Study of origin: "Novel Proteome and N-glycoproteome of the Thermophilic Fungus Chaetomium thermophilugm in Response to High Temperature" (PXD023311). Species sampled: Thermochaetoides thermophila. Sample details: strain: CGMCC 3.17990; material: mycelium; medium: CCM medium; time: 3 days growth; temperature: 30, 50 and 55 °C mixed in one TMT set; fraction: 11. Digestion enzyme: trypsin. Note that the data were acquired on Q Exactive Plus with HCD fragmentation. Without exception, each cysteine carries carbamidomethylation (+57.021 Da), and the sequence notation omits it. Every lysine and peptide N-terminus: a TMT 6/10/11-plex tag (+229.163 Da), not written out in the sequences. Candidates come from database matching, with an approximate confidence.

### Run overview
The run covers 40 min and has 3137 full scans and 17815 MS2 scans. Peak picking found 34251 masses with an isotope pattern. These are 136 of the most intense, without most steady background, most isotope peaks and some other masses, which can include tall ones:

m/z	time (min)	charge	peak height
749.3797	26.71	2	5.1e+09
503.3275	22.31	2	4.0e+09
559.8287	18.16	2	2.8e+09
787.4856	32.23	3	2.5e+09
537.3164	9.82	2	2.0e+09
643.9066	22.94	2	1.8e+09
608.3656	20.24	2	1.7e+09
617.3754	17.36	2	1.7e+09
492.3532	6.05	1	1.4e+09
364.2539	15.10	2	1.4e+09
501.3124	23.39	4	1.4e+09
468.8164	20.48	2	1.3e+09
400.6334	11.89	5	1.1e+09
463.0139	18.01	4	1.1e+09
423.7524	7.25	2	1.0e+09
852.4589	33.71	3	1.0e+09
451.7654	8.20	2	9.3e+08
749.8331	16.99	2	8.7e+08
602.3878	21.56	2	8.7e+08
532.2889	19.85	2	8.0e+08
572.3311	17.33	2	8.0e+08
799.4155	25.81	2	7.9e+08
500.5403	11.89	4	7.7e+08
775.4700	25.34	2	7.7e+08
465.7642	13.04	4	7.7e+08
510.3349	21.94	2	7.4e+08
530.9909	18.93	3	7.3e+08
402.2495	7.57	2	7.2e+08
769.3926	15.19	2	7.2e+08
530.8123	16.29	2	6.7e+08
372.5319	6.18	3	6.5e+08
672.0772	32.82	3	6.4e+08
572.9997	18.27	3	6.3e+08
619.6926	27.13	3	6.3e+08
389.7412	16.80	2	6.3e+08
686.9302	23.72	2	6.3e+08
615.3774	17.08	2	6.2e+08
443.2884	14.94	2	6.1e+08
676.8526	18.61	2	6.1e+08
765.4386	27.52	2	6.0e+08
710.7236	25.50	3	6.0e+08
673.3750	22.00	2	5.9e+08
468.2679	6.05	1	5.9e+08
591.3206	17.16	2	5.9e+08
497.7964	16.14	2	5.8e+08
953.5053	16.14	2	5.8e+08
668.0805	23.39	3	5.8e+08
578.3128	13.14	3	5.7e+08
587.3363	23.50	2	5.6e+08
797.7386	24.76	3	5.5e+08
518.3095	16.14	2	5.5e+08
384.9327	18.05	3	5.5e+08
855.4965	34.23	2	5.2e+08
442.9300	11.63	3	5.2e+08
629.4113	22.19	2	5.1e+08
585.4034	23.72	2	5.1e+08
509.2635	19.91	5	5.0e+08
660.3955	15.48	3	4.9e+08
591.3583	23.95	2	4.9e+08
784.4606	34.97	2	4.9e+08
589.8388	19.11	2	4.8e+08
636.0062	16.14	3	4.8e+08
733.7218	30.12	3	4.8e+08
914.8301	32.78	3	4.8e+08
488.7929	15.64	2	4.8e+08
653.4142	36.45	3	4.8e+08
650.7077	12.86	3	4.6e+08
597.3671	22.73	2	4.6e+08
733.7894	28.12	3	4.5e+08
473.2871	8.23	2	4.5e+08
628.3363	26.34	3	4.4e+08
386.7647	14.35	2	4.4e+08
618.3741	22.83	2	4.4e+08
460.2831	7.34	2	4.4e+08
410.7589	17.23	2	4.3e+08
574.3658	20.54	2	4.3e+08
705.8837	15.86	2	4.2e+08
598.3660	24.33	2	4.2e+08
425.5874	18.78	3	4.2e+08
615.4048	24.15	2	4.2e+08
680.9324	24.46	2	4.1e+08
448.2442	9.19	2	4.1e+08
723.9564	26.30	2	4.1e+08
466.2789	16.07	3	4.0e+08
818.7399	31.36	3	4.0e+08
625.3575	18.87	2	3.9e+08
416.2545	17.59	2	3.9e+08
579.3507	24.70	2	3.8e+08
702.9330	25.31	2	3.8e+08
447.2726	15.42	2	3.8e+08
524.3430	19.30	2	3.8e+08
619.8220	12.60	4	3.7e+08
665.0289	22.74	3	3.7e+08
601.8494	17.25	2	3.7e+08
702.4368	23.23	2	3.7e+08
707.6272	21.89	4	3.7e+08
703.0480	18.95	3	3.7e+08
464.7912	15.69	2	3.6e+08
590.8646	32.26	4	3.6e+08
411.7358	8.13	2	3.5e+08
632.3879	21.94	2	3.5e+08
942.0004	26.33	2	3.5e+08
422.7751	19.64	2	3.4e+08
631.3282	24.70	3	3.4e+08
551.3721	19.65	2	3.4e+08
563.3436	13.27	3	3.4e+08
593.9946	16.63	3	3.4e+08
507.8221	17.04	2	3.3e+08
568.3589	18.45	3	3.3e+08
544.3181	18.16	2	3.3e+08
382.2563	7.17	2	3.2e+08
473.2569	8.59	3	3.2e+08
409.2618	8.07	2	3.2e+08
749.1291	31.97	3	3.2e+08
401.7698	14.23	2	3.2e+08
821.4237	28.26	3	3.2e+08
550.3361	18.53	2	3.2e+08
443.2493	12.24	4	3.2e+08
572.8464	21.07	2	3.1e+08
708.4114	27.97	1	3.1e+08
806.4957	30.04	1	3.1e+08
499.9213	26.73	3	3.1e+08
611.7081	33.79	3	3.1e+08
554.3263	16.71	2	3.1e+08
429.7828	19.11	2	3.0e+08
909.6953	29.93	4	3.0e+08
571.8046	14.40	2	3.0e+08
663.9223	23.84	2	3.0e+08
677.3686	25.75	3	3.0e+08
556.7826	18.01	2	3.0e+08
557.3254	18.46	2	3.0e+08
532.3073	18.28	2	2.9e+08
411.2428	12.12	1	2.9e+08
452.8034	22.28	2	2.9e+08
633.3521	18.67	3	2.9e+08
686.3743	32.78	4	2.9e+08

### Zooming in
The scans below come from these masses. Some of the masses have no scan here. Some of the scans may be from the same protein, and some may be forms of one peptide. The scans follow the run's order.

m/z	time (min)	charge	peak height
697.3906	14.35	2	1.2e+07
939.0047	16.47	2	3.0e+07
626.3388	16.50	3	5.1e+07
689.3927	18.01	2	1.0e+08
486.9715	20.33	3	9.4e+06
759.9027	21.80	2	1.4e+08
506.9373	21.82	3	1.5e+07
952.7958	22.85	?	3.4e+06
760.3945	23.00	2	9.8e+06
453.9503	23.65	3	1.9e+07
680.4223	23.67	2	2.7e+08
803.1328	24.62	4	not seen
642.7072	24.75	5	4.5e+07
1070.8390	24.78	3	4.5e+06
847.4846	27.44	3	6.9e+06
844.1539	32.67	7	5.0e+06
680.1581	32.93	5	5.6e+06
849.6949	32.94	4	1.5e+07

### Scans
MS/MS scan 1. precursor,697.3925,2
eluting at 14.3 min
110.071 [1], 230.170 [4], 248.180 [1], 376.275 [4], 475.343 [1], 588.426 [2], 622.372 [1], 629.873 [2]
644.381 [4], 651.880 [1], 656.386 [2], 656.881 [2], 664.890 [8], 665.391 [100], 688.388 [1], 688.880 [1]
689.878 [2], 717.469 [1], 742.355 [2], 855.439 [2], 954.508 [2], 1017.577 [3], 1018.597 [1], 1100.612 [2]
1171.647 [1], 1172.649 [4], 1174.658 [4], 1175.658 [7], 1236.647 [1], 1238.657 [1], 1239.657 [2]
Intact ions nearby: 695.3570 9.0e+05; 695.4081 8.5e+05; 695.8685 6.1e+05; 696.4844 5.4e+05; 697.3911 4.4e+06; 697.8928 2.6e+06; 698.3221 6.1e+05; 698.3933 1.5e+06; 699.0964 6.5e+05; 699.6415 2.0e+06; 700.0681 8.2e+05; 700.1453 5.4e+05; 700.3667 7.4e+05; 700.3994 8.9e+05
Proposed peptide: M[Oxidation]GNEELVK 90%
Source protein: UDP-galactopyranose mutase-like protein (CTHT_0002740, G0RZF1, Chaetomium thermophilum)
Peak labels: p-CH4SO(2+) = 665.391, tag ion = 230.170, y1 = 376.275, y7 = 1017.577, b7-CH4SO = 954.508, y3 = 588.426, b6-CH4SO = 855.439, b5-CH4SO = 742.355, y4 = 717.469, y2 = 475.343, p-NH3(2+) = 688.880, p-H2O(2+) = 688.388

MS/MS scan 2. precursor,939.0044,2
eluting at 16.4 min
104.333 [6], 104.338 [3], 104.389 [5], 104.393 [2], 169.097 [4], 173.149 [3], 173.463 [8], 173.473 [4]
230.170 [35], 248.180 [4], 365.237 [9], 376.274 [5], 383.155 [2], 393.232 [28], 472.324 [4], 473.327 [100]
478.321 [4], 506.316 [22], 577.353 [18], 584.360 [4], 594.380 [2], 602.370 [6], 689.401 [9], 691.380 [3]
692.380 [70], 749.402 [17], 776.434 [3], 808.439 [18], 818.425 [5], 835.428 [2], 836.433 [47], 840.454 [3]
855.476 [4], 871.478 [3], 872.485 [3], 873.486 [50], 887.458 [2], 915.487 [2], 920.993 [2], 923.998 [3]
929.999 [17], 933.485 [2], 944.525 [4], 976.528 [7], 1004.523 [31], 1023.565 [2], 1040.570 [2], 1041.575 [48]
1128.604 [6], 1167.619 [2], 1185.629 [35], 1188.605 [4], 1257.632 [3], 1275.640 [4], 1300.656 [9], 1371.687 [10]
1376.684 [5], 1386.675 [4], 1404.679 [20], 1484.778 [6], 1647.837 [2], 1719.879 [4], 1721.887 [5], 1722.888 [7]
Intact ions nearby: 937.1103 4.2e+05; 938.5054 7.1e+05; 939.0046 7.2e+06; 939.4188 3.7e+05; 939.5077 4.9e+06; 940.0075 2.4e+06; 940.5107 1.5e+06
Proposed peptide: YLADGSPAPSSEPK 99%
Source protein: UDP-galactopyranose mutase-like protein (CTHT_0002740, G0RZF1, Chaetomium thermophilum)
Peak labels: y2 = 473.327, b4 = 692.380, y6 = 873.486, y8 = 1041.575, b6 = 836.433, tag ion = 230.170, y10 = 1185.629, b8 = 1004.523, b1 = 393.232, b2 = 506.316, b12 = 1404.679, a6 = 808.439, b3 = 577.353, p-H2O(2+) = 929.999, b5 = 749.402, y12 = 1371.687, y11 = 1300.656, a1 = 365.237, y4 = 689.401, a8 = 976.528, y9 = 1128.604, y13 = 1484.778, y3 = 602.370, b6-H2O = 818.425, a12 = 1376.684, y1 = 376.274, y7 = 944.525, b10 = 1188.605, b11 = 1275.640, a2 = 478.321, y6-H2O = 855.476, b12-H2O = 1386.675, PA internal = 169.097, y3-H2O = 584.360, b11-H2O = 1257.632, y5 = 776.434, b7 = 933.485, y10-H2O = 1167.619, y8-H2O = 1023.565

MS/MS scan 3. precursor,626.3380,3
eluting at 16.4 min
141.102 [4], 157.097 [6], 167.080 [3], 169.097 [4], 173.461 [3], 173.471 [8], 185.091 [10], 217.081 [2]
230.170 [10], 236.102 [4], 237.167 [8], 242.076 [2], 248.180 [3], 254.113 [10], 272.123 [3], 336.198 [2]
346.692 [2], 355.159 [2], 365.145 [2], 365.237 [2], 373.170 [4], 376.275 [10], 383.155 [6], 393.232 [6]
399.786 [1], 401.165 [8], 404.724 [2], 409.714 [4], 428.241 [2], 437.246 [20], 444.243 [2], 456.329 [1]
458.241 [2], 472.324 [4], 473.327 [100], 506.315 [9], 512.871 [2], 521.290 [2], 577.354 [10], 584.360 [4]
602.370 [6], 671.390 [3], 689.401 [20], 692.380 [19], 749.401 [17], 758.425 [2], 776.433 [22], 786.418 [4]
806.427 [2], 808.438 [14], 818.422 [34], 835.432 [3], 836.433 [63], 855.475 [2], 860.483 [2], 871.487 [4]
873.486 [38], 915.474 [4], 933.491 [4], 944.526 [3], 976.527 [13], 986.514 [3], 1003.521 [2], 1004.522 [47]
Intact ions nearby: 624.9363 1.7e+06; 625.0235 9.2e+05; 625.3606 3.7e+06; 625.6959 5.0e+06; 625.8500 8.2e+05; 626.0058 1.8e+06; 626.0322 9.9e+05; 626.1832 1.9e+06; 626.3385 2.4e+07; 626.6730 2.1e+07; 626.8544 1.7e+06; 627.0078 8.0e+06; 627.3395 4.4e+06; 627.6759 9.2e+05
The same neutral mass as scan 2, at another charge and at about the same time. Shared peaks include that scan's b8, y1, y2, y3, y4, y5, y6 and y7.
Proposed peptide: YLADGSPAPSSEPK 99%
Source protein: UDP-galactopyranose mutase-like protein (CTHT_0002740, G0RZF1, Chaetomium thermophilum)
Peak labels: y2 = 473.327, b6 = 836.433, b8 = 1004.522, y6 = 873.486, b6-H2O = 818.422, y5 = 776.433, y6(2+) = 437.246, y4 = 689.401, b4 = 692.380, b5 = 749.401, a6 = 808.438, a8 = 976.527, tag ion = 230.170, b3 = 577.354, SP internal = 185.091, y1 = 376.275, PSS-H2O internal = 254.113, b2 = 506.315, PSSE internal = 401.165, y2(2+) = 237.167, b1 = 393.232, SP-CO internal = 157.097, y3 = 602.370, PA internal = 169.097, PA-CO internal = 141.102, b7 = 933.491, b7-H2O = 915.474, y3-H2O = 584.360, PSS internal = 272.123, y7 = 944.526, SP-H2O internal = 167.080, y4-H2O = 671.390, b8-H2O = 986.514, y6-H2O(2+) = 428.241, y8(2+) = 521.290, y5-H2O = 758.425, SE internal = 217.081, a1 = 365.237, y6-H2O = 855.475, y4-H2O(2+) = 336.198

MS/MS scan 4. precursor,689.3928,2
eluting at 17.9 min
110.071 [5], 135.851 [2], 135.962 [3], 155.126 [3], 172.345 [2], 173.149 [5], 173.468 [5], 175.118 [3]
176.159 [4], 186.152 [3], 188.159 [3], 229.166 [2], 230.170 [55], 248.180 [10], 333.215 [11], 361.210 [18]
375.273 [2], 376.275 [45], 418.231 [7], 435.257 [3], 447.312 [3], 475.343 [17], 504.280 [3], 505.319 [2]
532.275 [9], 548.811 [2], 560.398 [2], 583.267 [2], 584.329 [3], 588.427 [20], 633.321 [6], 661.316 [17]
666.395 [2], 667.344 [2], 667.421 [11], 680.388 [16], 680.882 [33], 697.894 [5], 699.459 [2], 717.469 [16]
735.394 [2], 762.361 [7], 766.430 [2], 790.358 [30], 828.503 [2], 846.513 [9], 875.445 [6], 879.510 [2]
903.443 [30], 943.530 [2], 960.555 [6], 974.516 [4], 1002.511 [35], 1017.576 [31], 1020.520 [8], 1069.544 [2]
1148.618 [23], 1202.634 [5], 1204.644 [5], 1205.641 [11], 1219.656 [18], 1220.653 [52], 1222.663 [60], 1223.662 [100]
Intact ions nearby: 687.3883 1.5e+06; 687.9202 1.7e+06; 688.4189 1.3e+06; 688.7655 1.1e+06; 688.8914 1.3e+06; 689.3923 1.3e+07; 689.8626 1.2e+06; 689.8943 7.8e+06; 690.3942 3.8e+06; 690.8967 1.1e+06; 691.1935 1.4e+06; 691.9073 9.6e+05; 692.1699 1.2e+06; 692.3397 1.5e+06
Relative to scan 1, the neutral mass is about 16.00 Da lighter. Recurring here: scan 1's y1, y2, y3, y4 and y7.
Proposed peptide: MGNEELVK 99%
Source protein: UDP-galactopyranose mutase-like protein (CTHT_0002740, G0RZF1, Chaetomium thermophilum)
Peak labels: tag ion = 230.170, y1 = 376.275, b7 = 1002.511, p-NH3(2+) = 680.882, y7 = 1017.576, b6 = 903.443, b5 = 790.358, y3 = 588.427, b1 = 361.210, b4 = 661.316, y2 = 475.343, p-H2O(2+) = 680.388, y4 = 717.469, a1 = 333.215, b3 = 532.275, y5 = 846.513, b2 = 418.231, a5 = 762.361, a4 = 633.321, y6 = 960.555, a6 = 875.445, a7 = 974.516, a3 = 504.280, y4-H2O = 699.459, y6-NH3 = 943.530, y5-H2O = 828.503

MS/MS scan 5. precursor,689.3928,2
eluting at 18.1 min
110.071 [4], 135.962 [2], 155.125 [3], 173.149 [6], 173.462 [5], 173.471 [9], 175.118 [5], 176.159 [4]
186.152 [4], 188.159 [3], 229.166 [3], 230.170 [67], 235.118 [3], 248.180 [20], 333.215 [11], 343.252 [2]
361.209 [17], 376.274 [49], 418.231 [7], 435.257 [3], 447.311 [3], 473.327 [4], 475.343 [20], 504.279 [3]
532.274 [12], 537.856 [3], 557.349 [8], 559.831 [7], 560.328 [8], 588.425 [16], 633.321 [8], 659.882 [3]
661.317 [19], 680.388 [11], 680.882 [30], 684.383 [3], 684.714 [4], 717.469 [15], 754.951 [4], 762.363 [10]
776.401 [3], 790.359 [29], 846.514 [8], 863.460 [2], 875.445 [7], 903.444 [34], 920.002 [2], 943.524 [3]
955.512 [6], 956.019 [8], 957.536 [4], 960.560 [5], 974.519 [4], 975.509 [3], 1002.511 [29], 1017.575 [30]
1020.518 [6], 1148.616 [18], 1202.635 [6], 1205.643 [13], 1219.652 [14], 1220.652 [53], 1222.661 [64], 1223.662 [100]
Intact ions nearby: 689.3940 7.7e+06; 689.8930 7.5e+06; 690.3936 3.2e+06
The same precursor as scan 4 and at about the same time. Recurring here: that scan's b7, y1, y2, y3, y4, y5, y6 and y7.
Proposed peptide: MGNEELVK 99%
Source protein: UDP-galactopyranose mutase-like protein (CTHT_0002740, G0RZF1, Chaetomium thermophilum)
Peak labels: tag ion = 230.170, y1 = 376.274, b6 = 903.444, y7 = 1017.575, p-NH3(2+) = 680.882, b5 = 790.359, b7 = 1002.511, y2 = 475.343, b4 = 661.317, b1 = 361.209, y3 = 588.425, y4 = 717.469, b3 = 532.274, p-H2O(2+) = 680.388, a1 = 333.215, a5 = 762.363, a4 = 633.321, y5 = 846.514, b2 = 418.231, a6 = 875.445, y6 = 960.560, a7 = 974.519, a3 = 504.279, y6-NH3 = 943.524

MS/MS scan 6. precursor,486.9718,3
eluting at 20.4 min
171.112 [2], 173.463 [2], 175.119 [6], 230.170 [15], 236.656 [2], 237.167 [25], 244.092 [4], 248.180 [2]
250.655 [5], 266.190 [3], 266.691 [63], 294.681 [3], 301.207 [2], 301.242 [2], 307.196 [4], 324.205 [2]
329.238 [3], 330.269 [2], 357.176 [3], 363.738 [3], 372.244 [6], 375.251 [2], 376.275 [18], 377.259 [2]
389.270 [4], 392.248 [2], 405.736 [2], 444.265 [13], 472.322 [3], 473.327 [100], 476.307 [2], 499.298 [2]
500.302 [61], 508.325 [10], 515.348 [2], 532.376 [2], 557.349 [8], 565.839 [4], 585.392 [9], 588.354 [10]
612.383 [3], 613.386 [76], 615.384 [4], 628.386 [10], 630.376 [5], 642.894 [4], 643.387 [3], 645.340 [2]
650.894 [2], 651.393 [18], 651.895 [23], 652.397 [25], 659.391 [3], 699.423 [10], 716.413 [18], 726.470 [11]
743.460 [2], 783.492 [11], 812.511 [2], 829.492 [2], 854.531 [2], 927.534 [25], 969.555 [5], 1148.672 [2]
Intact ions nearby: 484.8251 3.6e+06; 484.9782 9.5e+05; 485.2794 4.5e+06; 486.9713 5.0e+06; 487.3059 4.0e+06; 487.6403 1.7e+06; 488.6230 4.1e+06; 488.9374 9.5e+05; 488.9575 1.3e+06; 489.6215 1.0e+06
Proposed peptide: VDIAALDKR 99%
Source protein: Putative vacuolar protein sorting-associated protein (CTHT_0023300, G0S4R9, Chaetomium thermophilum)
Peak labels: y2(2+) = 266.691, b7 = 927.534, tag ion = 230.170, b2 = 444.265, b4 = 628.386, y7(2+) = 508.325, b5 = 699.423, b3 = 557.349, y1 = 175.119, y3-NH3 = 630.376, b8(2+) = 642.894, y8(2+) = 565.839, b1 = 329.238, y2 = 532.376, b6 = 812.511, y4-NH3 = 743.460, y2-NH3 = 515.348, a1 = 301.242, y3(2+) = 324.205

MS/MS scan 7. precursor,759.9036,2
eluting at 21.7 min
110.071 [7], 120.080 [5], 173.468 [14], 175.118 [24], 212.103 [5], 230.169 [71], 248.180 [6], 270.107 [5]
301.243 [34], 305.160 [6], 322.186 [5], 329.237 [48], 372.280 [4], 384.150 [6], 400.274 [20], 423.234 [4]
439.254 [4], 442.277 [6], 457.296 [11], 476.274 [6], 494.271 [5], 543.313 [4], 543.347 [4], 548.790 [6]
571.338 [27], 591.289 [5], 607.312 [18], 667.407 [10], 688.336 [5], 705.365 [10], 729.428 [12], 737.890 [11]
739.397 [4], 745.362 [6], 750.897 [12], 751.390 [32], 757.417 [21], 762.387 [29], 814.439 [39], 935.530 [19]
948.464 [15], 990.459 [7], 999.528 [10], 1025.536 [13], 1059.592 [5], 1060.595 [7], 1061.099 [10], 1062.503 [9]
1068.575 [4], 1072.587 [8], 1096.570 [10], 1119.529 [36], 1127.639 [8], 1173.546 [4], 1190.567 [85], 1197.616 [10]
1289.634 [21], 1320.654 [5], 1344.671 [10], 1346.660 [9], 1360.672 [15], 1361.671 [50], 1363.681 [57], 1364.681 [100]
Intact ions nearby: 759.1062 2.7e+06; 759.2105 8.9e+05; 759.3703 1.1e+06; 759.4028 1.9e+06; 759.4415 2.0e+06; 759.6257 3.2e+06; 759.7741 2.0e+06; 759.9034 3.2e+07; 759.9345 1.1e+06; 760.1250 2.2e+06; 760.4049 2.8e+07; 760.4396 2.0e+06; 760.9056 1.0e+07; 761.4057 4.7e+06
Proposed peptide: VAGNWGPNATFR 99%
Source protein: UDP-galactopyranose mutase-like protein (CTHT_0002740, G0RZF1, Chaetomium thermophilum)
Peak labels: y11 = 1190.567, tag ion = 230.169, b1 = 329.237, b6 = 814.439, y10 = 1119.529, a1 = 301.243, p-NH3(2+) = 751.390, y7 = 762.387, b4 = 571.338, y1 = 175.118, b5 = 757.417, b2 = 400.274, y8 = 948.464, b8 = 1025.536, p-H2O(2+) = 750.897, b3 = 457.296, b10 = 1197.616, y6 = 705.365, b9 = 1096.570, y9 = 1062.503, y2-NH3 = 305.160, y7-NH3 = 745.362, y6-NH3 = 688.336, y2 = 322.186, y4 = 494.271, y5-NH3 = 591.289, PN internal = 212.103, Imm-F = 120.080, y3 = 423.234, a2 = 372.280, y11-NH3 = 1173.546, a4 = 543.347, a9 = 1068.575

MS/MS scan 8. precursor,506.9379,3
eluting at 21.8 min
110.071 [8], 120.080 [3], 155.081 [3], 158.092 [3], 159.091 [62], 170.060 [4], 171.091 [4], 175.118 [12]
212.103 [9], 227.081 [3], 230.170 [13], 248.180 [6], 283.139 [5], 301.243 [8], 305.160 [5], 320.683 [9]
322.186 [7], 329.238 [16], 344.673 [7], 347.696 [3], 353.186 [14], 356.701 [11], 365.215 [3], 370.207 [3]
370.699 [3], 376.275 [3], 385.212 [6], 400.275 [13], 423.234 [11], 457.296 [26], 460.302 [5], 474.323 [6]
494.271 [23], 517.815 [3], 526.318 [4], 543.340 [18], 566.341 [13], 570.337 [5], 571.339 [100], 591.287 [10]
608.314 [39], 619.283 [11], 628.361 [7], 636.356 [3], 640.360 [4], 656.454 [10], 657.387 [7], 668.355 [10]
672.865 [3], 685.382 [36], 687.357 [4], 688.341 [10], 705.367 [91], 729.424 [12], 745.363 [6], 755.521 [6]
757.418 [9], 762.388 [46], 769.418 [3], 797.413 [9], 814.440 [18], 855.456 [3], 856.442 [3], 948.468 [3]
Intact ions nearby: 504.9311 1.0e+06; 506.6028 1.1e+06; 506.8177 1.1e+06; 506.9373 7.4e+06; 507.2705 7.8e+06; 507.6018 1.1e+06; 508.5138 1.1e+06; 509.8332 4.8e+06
Same neutral mass as scan 7, at another charge and at about the same time. The peaks in common include scan 7's b6, y1, y2, y3, y4, y6, y7 and y8.
Proposed peptide: VAGNWGPNATFR 99%
Source protein: UDP-galactopyranose mutase-like protein (CTHT_0002740, G0RZF1, Chaetomium thermophilum)
Peak labels: b4 = 571.339, y6 = 705.367, Imm-W = 159.091, y7 = 762.388, y5 = 608.314, b3 = 457.296, y4 = 494.271, a4 = 543.340, b6 = 814.440, b1 = 329.238, y6(2+) = 353.186, tag ion = 230.170, b2 = 400.275, a5 = 729.424, y1 = 175.118, y3 = 423.234, y5-NH3 = 591.287, y6-NH3 = 688.341, b5 = 757.418, b6-NH3 = 797.413, PN internal = 212.103, a1 = 301.243, y6-NH3(2+) = 344.673, y2 = 322.186, y7-NH3 = 745.363, y2-NH3 = 305.160, PNA internal = 283.139, y6-H2O = 687.357, Imm-F = 120.080, GP internal = 155.081, y8 = 948.468, y1-NH3 = 158.092

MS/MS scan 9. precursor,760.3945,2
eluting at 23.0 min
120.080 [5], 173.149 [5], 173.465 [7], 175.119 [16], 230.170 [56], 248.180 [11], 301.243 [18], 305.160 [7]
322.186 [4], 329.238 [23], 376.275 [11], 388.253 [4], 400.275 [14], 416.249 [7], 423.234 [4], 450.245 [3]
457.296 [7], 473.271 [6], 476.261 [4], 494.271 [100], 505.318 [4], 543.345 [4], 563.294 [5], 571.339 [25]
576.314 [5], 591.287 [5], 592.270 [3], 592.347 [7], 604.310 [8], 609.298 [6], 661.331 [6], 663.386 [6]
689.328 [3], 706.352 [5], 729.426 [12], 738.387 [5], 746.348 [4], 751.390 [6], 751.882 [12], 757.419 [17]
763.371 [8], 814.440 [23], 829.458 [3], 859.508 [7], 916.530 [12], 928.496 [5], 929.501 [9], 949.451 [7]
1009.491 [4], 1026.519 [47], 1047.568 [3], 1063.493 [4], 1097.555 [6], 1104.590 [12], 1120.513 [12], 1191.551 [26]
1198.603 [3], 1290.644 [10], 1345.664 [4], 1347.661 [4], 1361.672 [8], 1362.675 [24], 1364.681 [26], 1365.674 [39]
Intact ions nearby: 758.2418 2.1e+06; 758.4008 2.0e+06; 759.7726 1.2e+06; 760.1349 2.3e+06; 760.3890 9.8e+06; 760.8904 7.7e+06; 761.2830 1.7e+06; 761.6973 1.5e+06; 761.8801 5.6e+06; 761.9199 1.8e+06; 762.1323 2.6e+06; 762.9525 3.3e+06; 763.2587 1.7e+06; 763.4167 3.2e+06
Relative to scan 7, this peptide measures about 0.98 Da heavier. Shared peaks include scan 7's b3, b4, b5, b6, y1, y2, y3 and y4. Moved by the same mass: that scan's b8 to 1026.519, b9 to 1097.555, b10 to 1198.603, y6 to 706.352, y7 to 763.371.
Proposed peptide: VAGNWGPN[Deamidated]ATFR 99%
Source protein: UDP-galactopyranose mutase-like protein (CTHT_0002740, G0RZF1, Chaetomium thermophilum)
Peak labels: y4 = 494.271, tag ion = 230.170, b8 = 1026.519, y11 = 1191.551, b4 = 571.339, b1 = 329.238, b6 = 814.440, a1 = 301.243, b5 = 757.419, y1 = 175.119, b2 = 400.275, a5 = 729.426, y10 = 1120.513, p-NH3(2+) = 751.882, y7 = 763.371, y8 = 949.451, y2-NH3 = 305.160, b3 = 457.296, y5 = 609.298, p-H2O(2+) = 751.390, b9 = 1097.555, y6 = 706.352, Imm-F = 120.080, y5-H2O = 591.287, a4 = 543.345, y7-NH3 = 746.348, b8-NH3 = 1009.491, y9 = 1063.493, y4-H2O = 476.261, y2 = 322.186, y3 = 423.234, b11 = 1345.664, y5-NH3 = 592.270, b10 = 1198.603, y6-NH3 = 689.328

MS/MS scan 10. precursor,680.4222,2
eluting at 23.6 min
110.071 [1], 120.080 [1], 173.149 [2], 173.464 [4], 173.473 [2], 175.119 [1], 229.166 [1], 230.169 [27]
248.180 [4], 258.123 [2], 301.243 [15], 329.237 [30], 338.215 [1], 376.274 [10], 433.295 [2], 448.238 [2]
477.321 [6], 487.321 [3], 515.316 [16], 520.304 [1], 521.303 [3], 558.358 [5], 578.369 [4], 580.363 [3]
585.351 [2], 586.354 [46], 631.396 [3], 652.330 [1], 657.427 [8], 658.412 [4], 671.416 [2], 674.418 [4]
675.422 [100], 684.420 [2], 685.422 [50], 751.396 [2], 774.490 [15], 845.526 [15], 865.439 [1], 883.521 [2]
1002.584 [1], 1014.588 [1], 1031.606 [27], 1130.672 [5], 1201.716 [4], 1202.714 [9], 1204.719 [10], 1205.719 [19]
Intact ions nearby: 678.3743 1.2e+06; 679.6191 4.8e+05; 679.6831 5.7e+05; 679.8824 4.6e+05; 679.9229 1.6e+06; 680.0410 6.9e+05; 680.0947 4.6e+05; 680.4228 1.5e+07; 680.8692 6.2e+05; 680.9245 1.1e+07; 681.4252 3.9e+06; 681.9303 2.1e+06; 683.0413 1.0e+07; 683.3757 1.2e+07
Proposed peptide: VWAVPTTK 99%
Source protein: UDP-galactopyranose mutase-like protein (CTHT_0002740, G0RZF1, Chaetomium thermophilum)
Peak labels: y4 = 675.422, b4 = 685.422, b3 = 586.354, b1 = 329.237, y7 = 1031.606, tag ion = 230.169, b2 = 515.316, y6 = 845.526, a1 = 301.243, y5 = 774.490, y1 = 376.274, a4 = 657.427, y2 = 477.321, a3 = 558.358, y3 = 578.369, a2 = 487.321, p-H2O(2+) = 671.416, WA internal = 258.123, b6 = 883.521, y7-NH3 = 1014.588, y4(2+) = 338.215

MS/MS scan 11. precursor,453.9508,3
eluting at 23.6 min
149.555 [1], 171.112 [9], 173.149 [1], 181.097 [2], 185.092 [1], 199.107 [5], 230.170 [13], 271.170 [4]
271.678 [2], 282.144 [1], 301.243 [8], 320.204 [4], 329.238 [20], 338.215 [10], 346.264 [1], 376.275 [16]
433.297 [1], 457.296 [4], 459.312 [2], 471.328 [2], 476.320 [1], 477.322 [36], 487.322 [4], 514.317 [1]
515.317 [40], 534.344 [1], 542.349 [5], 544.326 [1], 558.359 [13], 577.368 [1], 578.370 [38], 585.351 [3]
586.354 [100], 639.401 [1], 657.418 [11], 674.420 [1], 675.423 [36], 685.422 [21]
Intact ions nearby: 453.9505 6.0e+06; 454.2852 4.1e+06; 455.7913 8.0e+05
Same neutral mass as scan 10, at another charge and at about the same time. Shared peaks include scan 10's b2, b3, b4, y1, y2, y3, y4 and y4(2+).
Proposed peptide: VWAVPTTK 99%
Source protein: UDP-galactopyranose mutase-like protein (CTHT_0002740, G0RZF1, Chaetomium thermophilum)
Peak labels: b3 = 586.354, b2 = 515.317, y3 = 578.370, y4 = 675.423, y2 = 477.322, b4 = 685.422, b1 = 329.238, y1 = 376.275, a3 = 558.359, tag ion = 230.170, y4-H2O = 657.418, y4(2+) = 338.215, AV internal = 171.112, a1 = 301.243, PT internal = 199.107, a2 = 487.322, y2-H2O = 459.312, PT-H2O internal = 181.097

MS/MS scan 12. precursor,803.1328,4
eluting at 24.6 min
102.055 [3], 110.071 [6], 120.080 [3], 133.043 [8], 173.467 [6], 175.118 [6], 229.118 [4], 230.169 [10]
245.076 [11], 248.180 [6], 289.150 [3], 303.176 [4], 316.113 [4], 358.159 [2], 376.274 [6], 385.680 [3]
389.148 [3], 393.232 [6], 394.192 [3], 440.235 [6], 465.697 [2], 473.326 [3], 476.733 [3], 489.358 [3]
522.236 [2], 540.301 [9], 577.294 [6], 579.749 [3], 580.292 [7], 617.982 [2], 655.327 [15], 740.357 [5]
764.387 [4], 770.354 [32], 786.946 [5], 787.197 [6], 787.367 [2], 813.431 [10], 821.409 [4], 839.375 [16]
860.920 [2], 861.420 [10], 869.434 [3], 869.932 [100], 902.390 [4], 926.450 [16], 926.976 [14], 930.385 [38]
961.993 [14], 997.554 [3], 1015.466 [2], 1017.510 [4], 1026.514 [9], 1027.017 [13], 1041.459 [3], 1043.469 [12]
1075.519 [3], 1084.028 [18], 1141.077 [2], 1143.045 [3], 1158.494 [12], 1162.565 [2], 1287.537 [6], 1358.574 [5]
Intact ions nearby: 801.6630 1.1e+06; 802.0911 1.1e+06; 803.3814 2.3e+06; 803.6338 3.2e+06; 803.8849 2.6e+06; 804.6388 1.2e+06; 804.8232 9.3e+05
Proposed peptide: YFDDCLDEALPNKEDWYHHQR 99%
Source protein: UDP-galactopyranose mutase-like protein (CTHT_0002740, G0RZF1, Chaetomium thermophilum)
Peak labels: y11(2+) = 869.932, b5 = 930.385, b4 = 770.354, y15(2+) = 1084.028, b3 = 655.327, y13(2+) = 961.993, y14(2+) M+1 = 1027.017, b6 = 1043.469, b7 = 1158.494, DE internal = 245.076, y11-NH3(2+) = 861.420, PNKED internal = 813.431, tag ion = 230.169, y14(2+) = 1026.514, b2 = 540.301, Imm-C(cam) = 133.043, y11(3+) = 580.292, y3 = 440.235, y4 = 577.294, y1 = 175.118, b1 = 393.232, Imm-H = 110.071, b8 = 1287.537, b9 = 1358.574, y5 = 740.357, y10(2+) = 821.409, DEA internal = 316.113, a5 = 902.390, y14-H2O(2+) = 1017.510, y2 = 303.176, y9(2+) = 764.387, LD internal = 229.118, y15-NH3(2+) = 1075.519, DCL internal = 389.148, y7 = 1041.459, Imm-E = 102.055, y4(2+) = 289.150, Imm-F = 120.080, y12(3+) = 617.982, y11-H2O(2+) = 860.920, LDE internal = 358.159

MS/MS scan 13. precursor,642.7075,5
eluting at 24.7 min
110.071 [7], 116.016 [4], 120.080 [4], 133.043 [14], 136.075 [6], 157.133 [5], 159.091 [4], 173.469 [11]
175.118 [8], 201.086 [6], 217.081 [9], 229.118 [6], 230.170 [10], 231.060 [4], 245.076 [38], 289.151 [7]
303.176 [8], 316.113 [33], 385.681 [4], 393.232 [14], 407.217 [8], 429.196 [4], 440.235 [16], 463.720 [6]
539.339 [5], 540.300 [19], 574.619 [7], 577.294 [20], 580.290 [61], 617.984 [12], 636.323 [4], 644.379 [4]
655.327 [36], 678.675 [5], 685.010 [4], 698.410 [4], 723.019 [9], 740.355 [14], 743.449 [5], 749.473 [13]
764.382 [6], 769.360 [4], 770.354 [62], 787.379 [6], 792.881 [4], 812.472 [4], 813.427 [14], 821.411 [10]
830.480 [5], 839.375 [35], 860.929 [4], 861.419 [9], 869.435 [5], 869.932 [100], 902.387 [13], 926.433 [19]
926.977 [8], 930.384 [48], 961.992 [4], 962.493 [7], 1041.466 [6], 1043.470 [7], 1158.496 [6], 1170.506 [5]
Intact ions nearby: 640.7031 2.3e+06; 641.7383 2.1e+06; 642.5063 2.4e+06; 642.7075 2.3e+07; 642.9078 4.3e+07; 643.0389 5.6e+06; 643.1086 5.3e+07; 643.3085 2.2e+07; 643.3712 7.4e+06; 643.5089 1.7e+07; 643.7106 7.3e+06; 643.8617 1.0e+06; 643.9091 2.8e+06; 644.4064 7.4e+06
The same neutral mass as scan 12, in a different charge state and at about the same time. The peaks in common include that scan's y5, y7, y9(2+), y10(2+), y11(2+), y11(3+), y12(3+) and y13(2+).
Proposed peptide: YFDDCLDEALPNKEDWYHHQR 99%
Source protein: UDP-galactopyranose mutase-like protein (CTHT_0002740, G0RZF1, Chaetomium thermophilum)
Peak labels: y11(2+) = 869.932, b4 = 770.354, y11(3+) = 580.290, b5 = 930.384, DE internal = 245.076, b3 = 655.327, DEA internal = 316.113, y4 = 577.294, b2 = 540.300, y6 = 926.433, y3 = 440.235, PNKED internal = 813.427, Imm-C(cam) = 133.043, b1 = 393.232, y5 = 740.355, a5 = 902.387, y12(3+) = 617.984, tag ion = 230.170, y10(2+) = 821.411, DE-CO internal = 217.081, y11-NH3(2+) = 861.419, y15(3+) = 723.019, y1 = 175.118, y2 = 303.176, Imm-H = 110.071, b6 = 1043.470, y4(2+) = 289.151, y13(2+) M+1 = 962.493, b7 = 1158.496, LD internal = 229.118, y9(2+) = 764.382, y6(2+) = 463.720, y7 = 1041.466, EA internal = 201.086, Imm-Y = 136.075, y8 = 1170.506, y13(2+) = 961.992, y11-H2O(2+) = 860.929, DD internal = 231.060, Imm-W = 159.091, Imm-F = 120.080, LDEA internal = 429.196
Likely co-fragmented peptide: DVTVVSYGQPLYK [z=3] - y2 = 539.339, b4 = 644.379, b5 = 743.449, y4 = 749.473, b6 = 830.480

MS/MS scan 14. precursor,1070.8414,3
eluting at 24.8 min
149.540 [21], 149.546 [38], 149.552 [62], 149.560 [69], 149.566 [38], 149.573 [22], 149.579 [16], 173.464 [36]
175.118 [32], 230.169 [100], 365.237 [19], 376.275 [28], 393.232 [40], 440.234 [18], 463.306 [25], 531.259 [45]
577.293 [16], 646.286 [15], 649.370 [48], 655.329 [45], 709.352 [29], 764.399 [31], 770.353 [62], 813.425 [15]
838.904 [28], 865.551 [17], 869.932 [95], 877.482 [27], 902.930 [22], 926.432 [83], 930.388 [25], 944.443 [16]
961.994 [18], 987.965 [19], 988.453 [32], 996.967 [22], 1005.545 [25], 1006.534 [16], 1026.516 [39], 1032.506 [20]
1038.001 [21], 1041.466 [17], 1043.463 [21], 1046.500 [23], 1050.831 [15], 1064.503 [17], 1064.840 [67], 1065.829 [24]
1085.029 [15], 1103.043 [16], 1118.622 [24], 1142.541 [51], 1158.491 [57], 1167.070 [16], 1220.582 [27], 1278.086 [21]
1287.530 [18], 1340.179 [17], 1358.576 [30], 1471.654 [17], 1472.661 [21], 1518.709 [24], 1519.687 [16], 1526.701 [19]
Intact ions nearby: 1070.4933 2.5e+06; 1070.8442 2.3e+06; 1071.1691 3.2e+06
Proposed peptide: YFDDCLDEALPNKEDWYHHQR isolated at M+1 99%
Source protein: UDP-galactopyranose mutase-like protein (CTHT_0002740, G0RZF1, Chaetomium thermophilum)
Peak labels: tag ion = 230.169, y11(2+) = 869.932, y6 = 926.432, p-NH3(3+) = 1064.840, b4 = 770.353, b7 = 1158.491, b15(2+) = 1142.541, b3 = 655.329, b1 = 393.232, y14(2+) = 1026.516, y1 = 175.118, b9 = 1358.576, y17(2+) = 1220.582, b5 = 930.388, y18(2+) = 1278.086, b10 M+1 = 1472.661, b6 = 1043.463, a1 = 365.237, y3 = 440.234, y13(2+) = 961.994, b8 = 1287.530, y7 = 1041.466, p-H2O(3+) = 1064.503, b10 = 1471.654, y4 = 577.293, b14(2+) = 1085.029, PNKED internal = 813.425

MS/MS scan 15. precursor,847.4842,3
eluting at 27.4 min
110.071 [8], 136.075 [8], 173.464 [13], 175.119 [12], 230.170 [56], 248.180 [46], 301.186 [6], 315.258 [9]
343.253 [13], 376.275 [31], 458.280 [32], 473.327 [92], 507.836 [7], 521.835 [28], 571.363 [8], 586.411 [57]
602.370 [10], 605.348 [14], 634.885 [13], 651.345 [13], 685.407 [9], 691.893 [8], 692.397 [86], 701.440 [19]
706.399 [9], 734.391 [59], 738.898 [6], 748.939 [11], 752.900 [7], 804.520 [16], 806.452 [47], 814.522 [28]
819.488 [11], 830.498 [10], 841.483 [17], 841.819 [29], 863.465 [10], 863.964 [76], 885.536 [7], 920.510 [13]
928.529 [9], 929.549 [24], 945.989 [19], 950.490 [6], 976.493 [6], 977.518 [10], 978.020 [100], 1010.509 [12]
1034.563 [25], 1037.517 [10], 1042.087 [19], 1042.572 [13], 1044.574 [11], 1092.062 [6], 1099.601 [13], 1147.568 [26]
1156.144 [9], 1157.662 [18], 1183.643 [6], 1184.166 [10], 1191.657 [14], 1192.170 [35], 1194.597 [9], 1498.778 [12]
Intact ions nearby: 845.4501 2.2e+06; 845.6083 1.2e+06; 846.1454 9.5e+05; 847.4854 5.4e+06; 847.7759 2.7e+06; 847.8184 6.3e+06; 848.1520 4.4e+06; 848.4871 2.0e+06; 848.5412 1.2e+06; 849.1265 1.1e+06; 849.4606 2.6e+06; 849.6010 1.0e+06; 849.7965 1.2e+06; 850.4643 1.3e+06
Proposed peptide: IDLNKPEDIDDIDLPK 99%
Source protein: Putative vacuolar protein sorting-associated protein (CTHT_0023300, G0S4R9, Chaetomium thermophilum)
Peak labels: b13(2+) = 978.020, y2 = 473.327, b8(2+) = 692.397, b11(2+) = 863.964, y3 = 586.411, tag ion = 230.170, b10(2+) = 806.452, b2 = 458.280, y1 = 376.275, p-H2O(3+) M+1 = 841.819, y5 = 814.522, b5(2+) = 521.835, b14(2+) = 1034.563, y6 = 929.549, y14(2+) = 1042.087, y4 = 701.440, y8 = 1157.662, p-H2O(3+) = 841.483, b7(2+) = 634.885, b12(2+) = 920.510, y15(2+) = 1099.601, b1 = 343.253, y11 = 1498.778, b9(2+) = 748.939, y7 = 1044.574, y12(2+) = 928.529, a1 = 315.258, b4 = 685.407, b3 = 571.363

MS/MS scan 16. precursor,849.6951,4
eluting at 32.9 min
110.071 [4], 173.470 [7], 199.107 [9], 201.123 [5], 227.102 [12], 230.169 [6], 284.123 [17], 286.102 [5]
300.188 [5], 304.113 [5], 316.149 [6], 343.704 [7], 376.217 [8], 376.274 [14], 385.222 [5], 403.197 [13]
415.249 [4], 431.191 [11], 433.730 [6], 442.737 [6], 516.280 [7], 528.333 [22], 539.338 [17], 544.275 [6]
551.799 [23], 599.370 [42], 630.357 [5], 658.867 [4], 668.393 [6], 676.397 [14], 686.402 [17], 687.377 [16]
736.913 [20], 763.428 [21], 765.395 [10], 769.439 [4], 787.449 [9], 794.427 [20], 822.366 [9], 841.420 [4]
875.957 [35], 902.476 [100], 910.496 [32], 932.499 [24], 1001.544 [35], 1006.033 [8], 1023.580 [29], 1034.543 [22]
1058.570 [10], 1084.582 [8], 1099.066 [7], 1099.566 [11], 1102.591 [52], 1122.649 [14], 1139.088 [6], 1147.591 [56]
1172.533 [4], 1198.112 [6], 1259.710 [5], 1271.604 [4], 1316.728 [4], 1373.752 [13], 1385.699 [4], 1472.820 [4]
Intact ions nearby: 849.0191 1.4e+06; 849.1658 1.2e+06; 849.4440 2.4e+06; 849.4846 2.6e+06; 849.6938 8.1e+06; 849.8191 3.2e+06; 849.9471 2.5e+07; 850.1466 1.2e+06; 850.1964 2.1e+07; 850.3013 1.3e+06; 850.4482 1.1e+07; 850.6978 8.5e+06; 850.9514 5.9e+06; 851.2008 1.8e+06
Proposed peptide: AGGLASTDVTPEGFLYDVGGHVIFSHYK 99%
Source protein: UDP-galactopyranose mutase-like protein (CTHT_0002740, G0RZF1, Chaetomium thermophilum)
Peak labels: b8 = 902.476, y18(2+) = 1147.591, b10 = 1102.591, b5 = 599.370, b9 = 1001.544, y13(2+) = 875.957, y5 = 910.496, y6 = 1023.580, y14(2+) = 932.499, b4 = 528.333, y16(2+) = 1034.543, y4 = 763.428, y11(2+) = 736.913, y12(2+) = 794.427, b6 = 686.402, y2 = 539.338, PEG internal = 284.123, y10(2+) = 687.377, y1 = 376.274, y7 = 1122.649, y3 = 676.397, y10 = 1373.752, PE internal = 227.102, PEGF internal = 431.191, y17(2+) M+1 = 1099.566, y18(3+) = 765.395, b7 = 787.449, TP internal = 199.107, y15(2+) = 1006.033, b10-H2O = 1084.582, y17(2+) = 1099.066, y19(2+) = 1198.112, b6-H2O = 668.393, PEGFL internal = 544.275, tag ion = 230.169, y18-NH3(2+) = 1139.088, TDV internal = 316.149, STD-H2O internal = 286.102, y8(2+) = 630.357, VT internal = 201.123, y8 = 1259.710, STD internal = 304.113, y9(2+) = 658.867, Imm-H = 110.071, y11 = 1472.820, b3 = 415.249, b13 = 1385.699, y9 = 1316.728, b7-H2O = 769.439

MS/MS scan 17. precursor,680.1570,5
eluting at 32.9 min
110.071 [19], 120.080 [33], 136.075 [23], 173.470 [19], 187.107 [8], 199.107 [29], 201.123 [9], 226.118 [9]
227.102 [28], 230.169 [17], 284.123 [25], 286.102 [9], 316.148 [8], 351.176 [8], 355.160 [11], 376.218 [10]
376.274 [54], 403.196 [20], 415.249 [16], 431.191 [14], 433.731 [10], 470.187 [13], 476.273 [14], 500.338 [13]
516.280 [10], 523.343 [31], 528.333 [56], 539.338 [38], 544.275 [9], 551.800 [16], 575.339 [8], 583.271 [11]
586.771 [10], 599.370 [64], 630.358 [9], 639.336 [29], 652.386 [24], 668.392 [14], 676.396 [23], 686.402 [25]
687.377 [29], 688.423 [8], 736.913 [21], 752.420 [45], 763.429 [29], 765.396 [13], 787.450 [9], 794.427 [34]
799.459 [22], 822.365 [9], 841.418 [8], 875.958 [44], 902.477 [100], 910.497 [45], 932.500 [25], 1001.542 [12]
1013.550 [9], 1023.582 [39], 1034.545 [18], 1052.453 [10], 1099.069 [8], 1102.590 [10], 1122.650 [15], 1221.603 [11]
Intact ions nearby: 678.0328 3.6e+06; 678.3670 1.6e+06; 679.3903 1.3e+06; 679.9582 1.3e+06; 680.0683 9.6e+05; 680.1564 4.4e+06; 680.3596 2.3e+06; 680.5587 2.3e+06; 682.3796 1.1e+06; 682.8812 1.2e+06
Proposed peptide: AGGLASTDVTPEGFLYDVGGHVIFSHYK isolated at M+1 99%
Source protein: UDP-galactopyranose mutase-like protein (CTHT_0002740, G0RZF1, Chaetomium thermophilum)
Peak labels: b8 = 902.477, b5 = 599.370, b4 = 528.333, y1 = 376.274, y5 = 910.497, y13(2+) = 875.958, y6 = 1023.582, y2 = 539.338, y12(2+) = 794.427, Imm-F = 120.080, y4 = 763.429, TP internal = 199.107, y10(2+) = 687.377, PE internal = 227.102, b6 = 686.402, y14(2+) = 932.500, PEG internal = 284.123, Imm-Y = 136.075, y3 = 676.396, y11(2+) = 736.913, Imm-H = 110.071, y16(2+) = 1034.545, tag ion = 230.169, b3 = 415.249, y7 = 1122.650, b6-H2O = 668.392, PEGF internal = 431.191, y18(3+) = 765.396, a4 = 500.338, b9 = 1001.542, b10 = 1102.590, y8(2+) = 630.358, b7 = 787.450, VT internal = 201.123, PEGFL internal = 544.275, y17(2+) = 1099.069, VGGH internal = 351.176, TDV internal = 316.148

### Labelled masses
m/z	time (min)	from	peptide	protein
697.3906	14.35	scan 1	M[Oxidation]GNEELVK	UDP-galactopyranose mutase-like protein (G0RZF1)
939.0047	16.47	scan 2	YLADGSPAPSSEPK	UDP-galactopyranose mutase-like protein (G0RZF1)
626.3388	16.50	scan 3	YLADGSPAPSSEPK	UDP-galactopyranose mutase-like protein (G0RZF1)
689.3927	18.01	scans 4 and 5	MGNEELVK	UDP-galactopyranose mutase-like protein (G0RZF1)
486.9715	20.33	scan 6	VDIAALDKR	Putative vacuolar protein sorting-associated protein (G0S4R9)
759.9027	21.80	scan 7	VAGNWGPNATFR	UDP-galactopyranose mutase-like protein (G0RZF1)
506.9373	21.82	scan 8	VAGNWGPNATFR	UDP-galactopyranose mutase-like protein (G0RZF1)
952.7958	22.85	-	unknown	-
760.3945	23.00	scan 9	VAGNWGPN[Deamidated]ATFR	UDP-galactopyranose mutase-like protein (G0RZF1)
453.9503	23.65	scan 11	VWAVPTTK	UDP-galactopyranose mutase-like protein (G0RZF1)
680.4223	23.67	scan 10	VWAVPTTK	UDP-galactopyranose mutase-like protein (G0RZF1)
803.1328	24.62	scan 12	YFDDCLDEALPNKEDWYHHQR	UDP-galactopyranose mutase-like protein (G0RZF1)
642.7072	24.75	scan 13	YFDDCLDEALPNKEDWYHHQR	UDP-galactopyranose mutase-like protein (G0RZF1)
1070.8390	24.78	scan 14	YFDDCLDEALPNKEDWYHHQR isolated at M+1	UDP-galactopyranose mutase-like protein (G0RZF1)
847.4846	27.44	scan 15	IDLNKPEDIDDIDLPK	Putative vacuolar protein sorting-associated protein (G0S4R9)
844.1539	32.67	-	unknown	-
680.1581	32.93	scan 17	AGGLASTDVTPEGFLYDVGGHVIFSHYK isolated at M+1	UDP-galactopyranose mutase-like protein (G0RZF1)
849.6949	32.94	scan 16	AGGLASTDVTPEGFLYDVGGHVIFSHYK	UDP-galactopyranose mutase-like protein (G0RZF1)

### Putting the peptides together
- Scans 1, 2, 3, 4, 5, 7, 8, 9, 10, 11, 12, 13, 14, 16 and 17: 6 peptides of UDP-galactopyranose mutase-like protein (CTHT_0002740, G0RZF1, Chaetomium thermophilum). These scans cover residues 41-89, 164-171, 198-209, 276-283 and 348-361 of its 515 residues.
- Scans 6 and 15: 2 peptides of Putative vacuolar protein sorting-associated protein (CTHT_0023300, G0S4R9, Chaetomium thermophilum). These scans cover residues 65-80 and 853-861 of its 968 residues.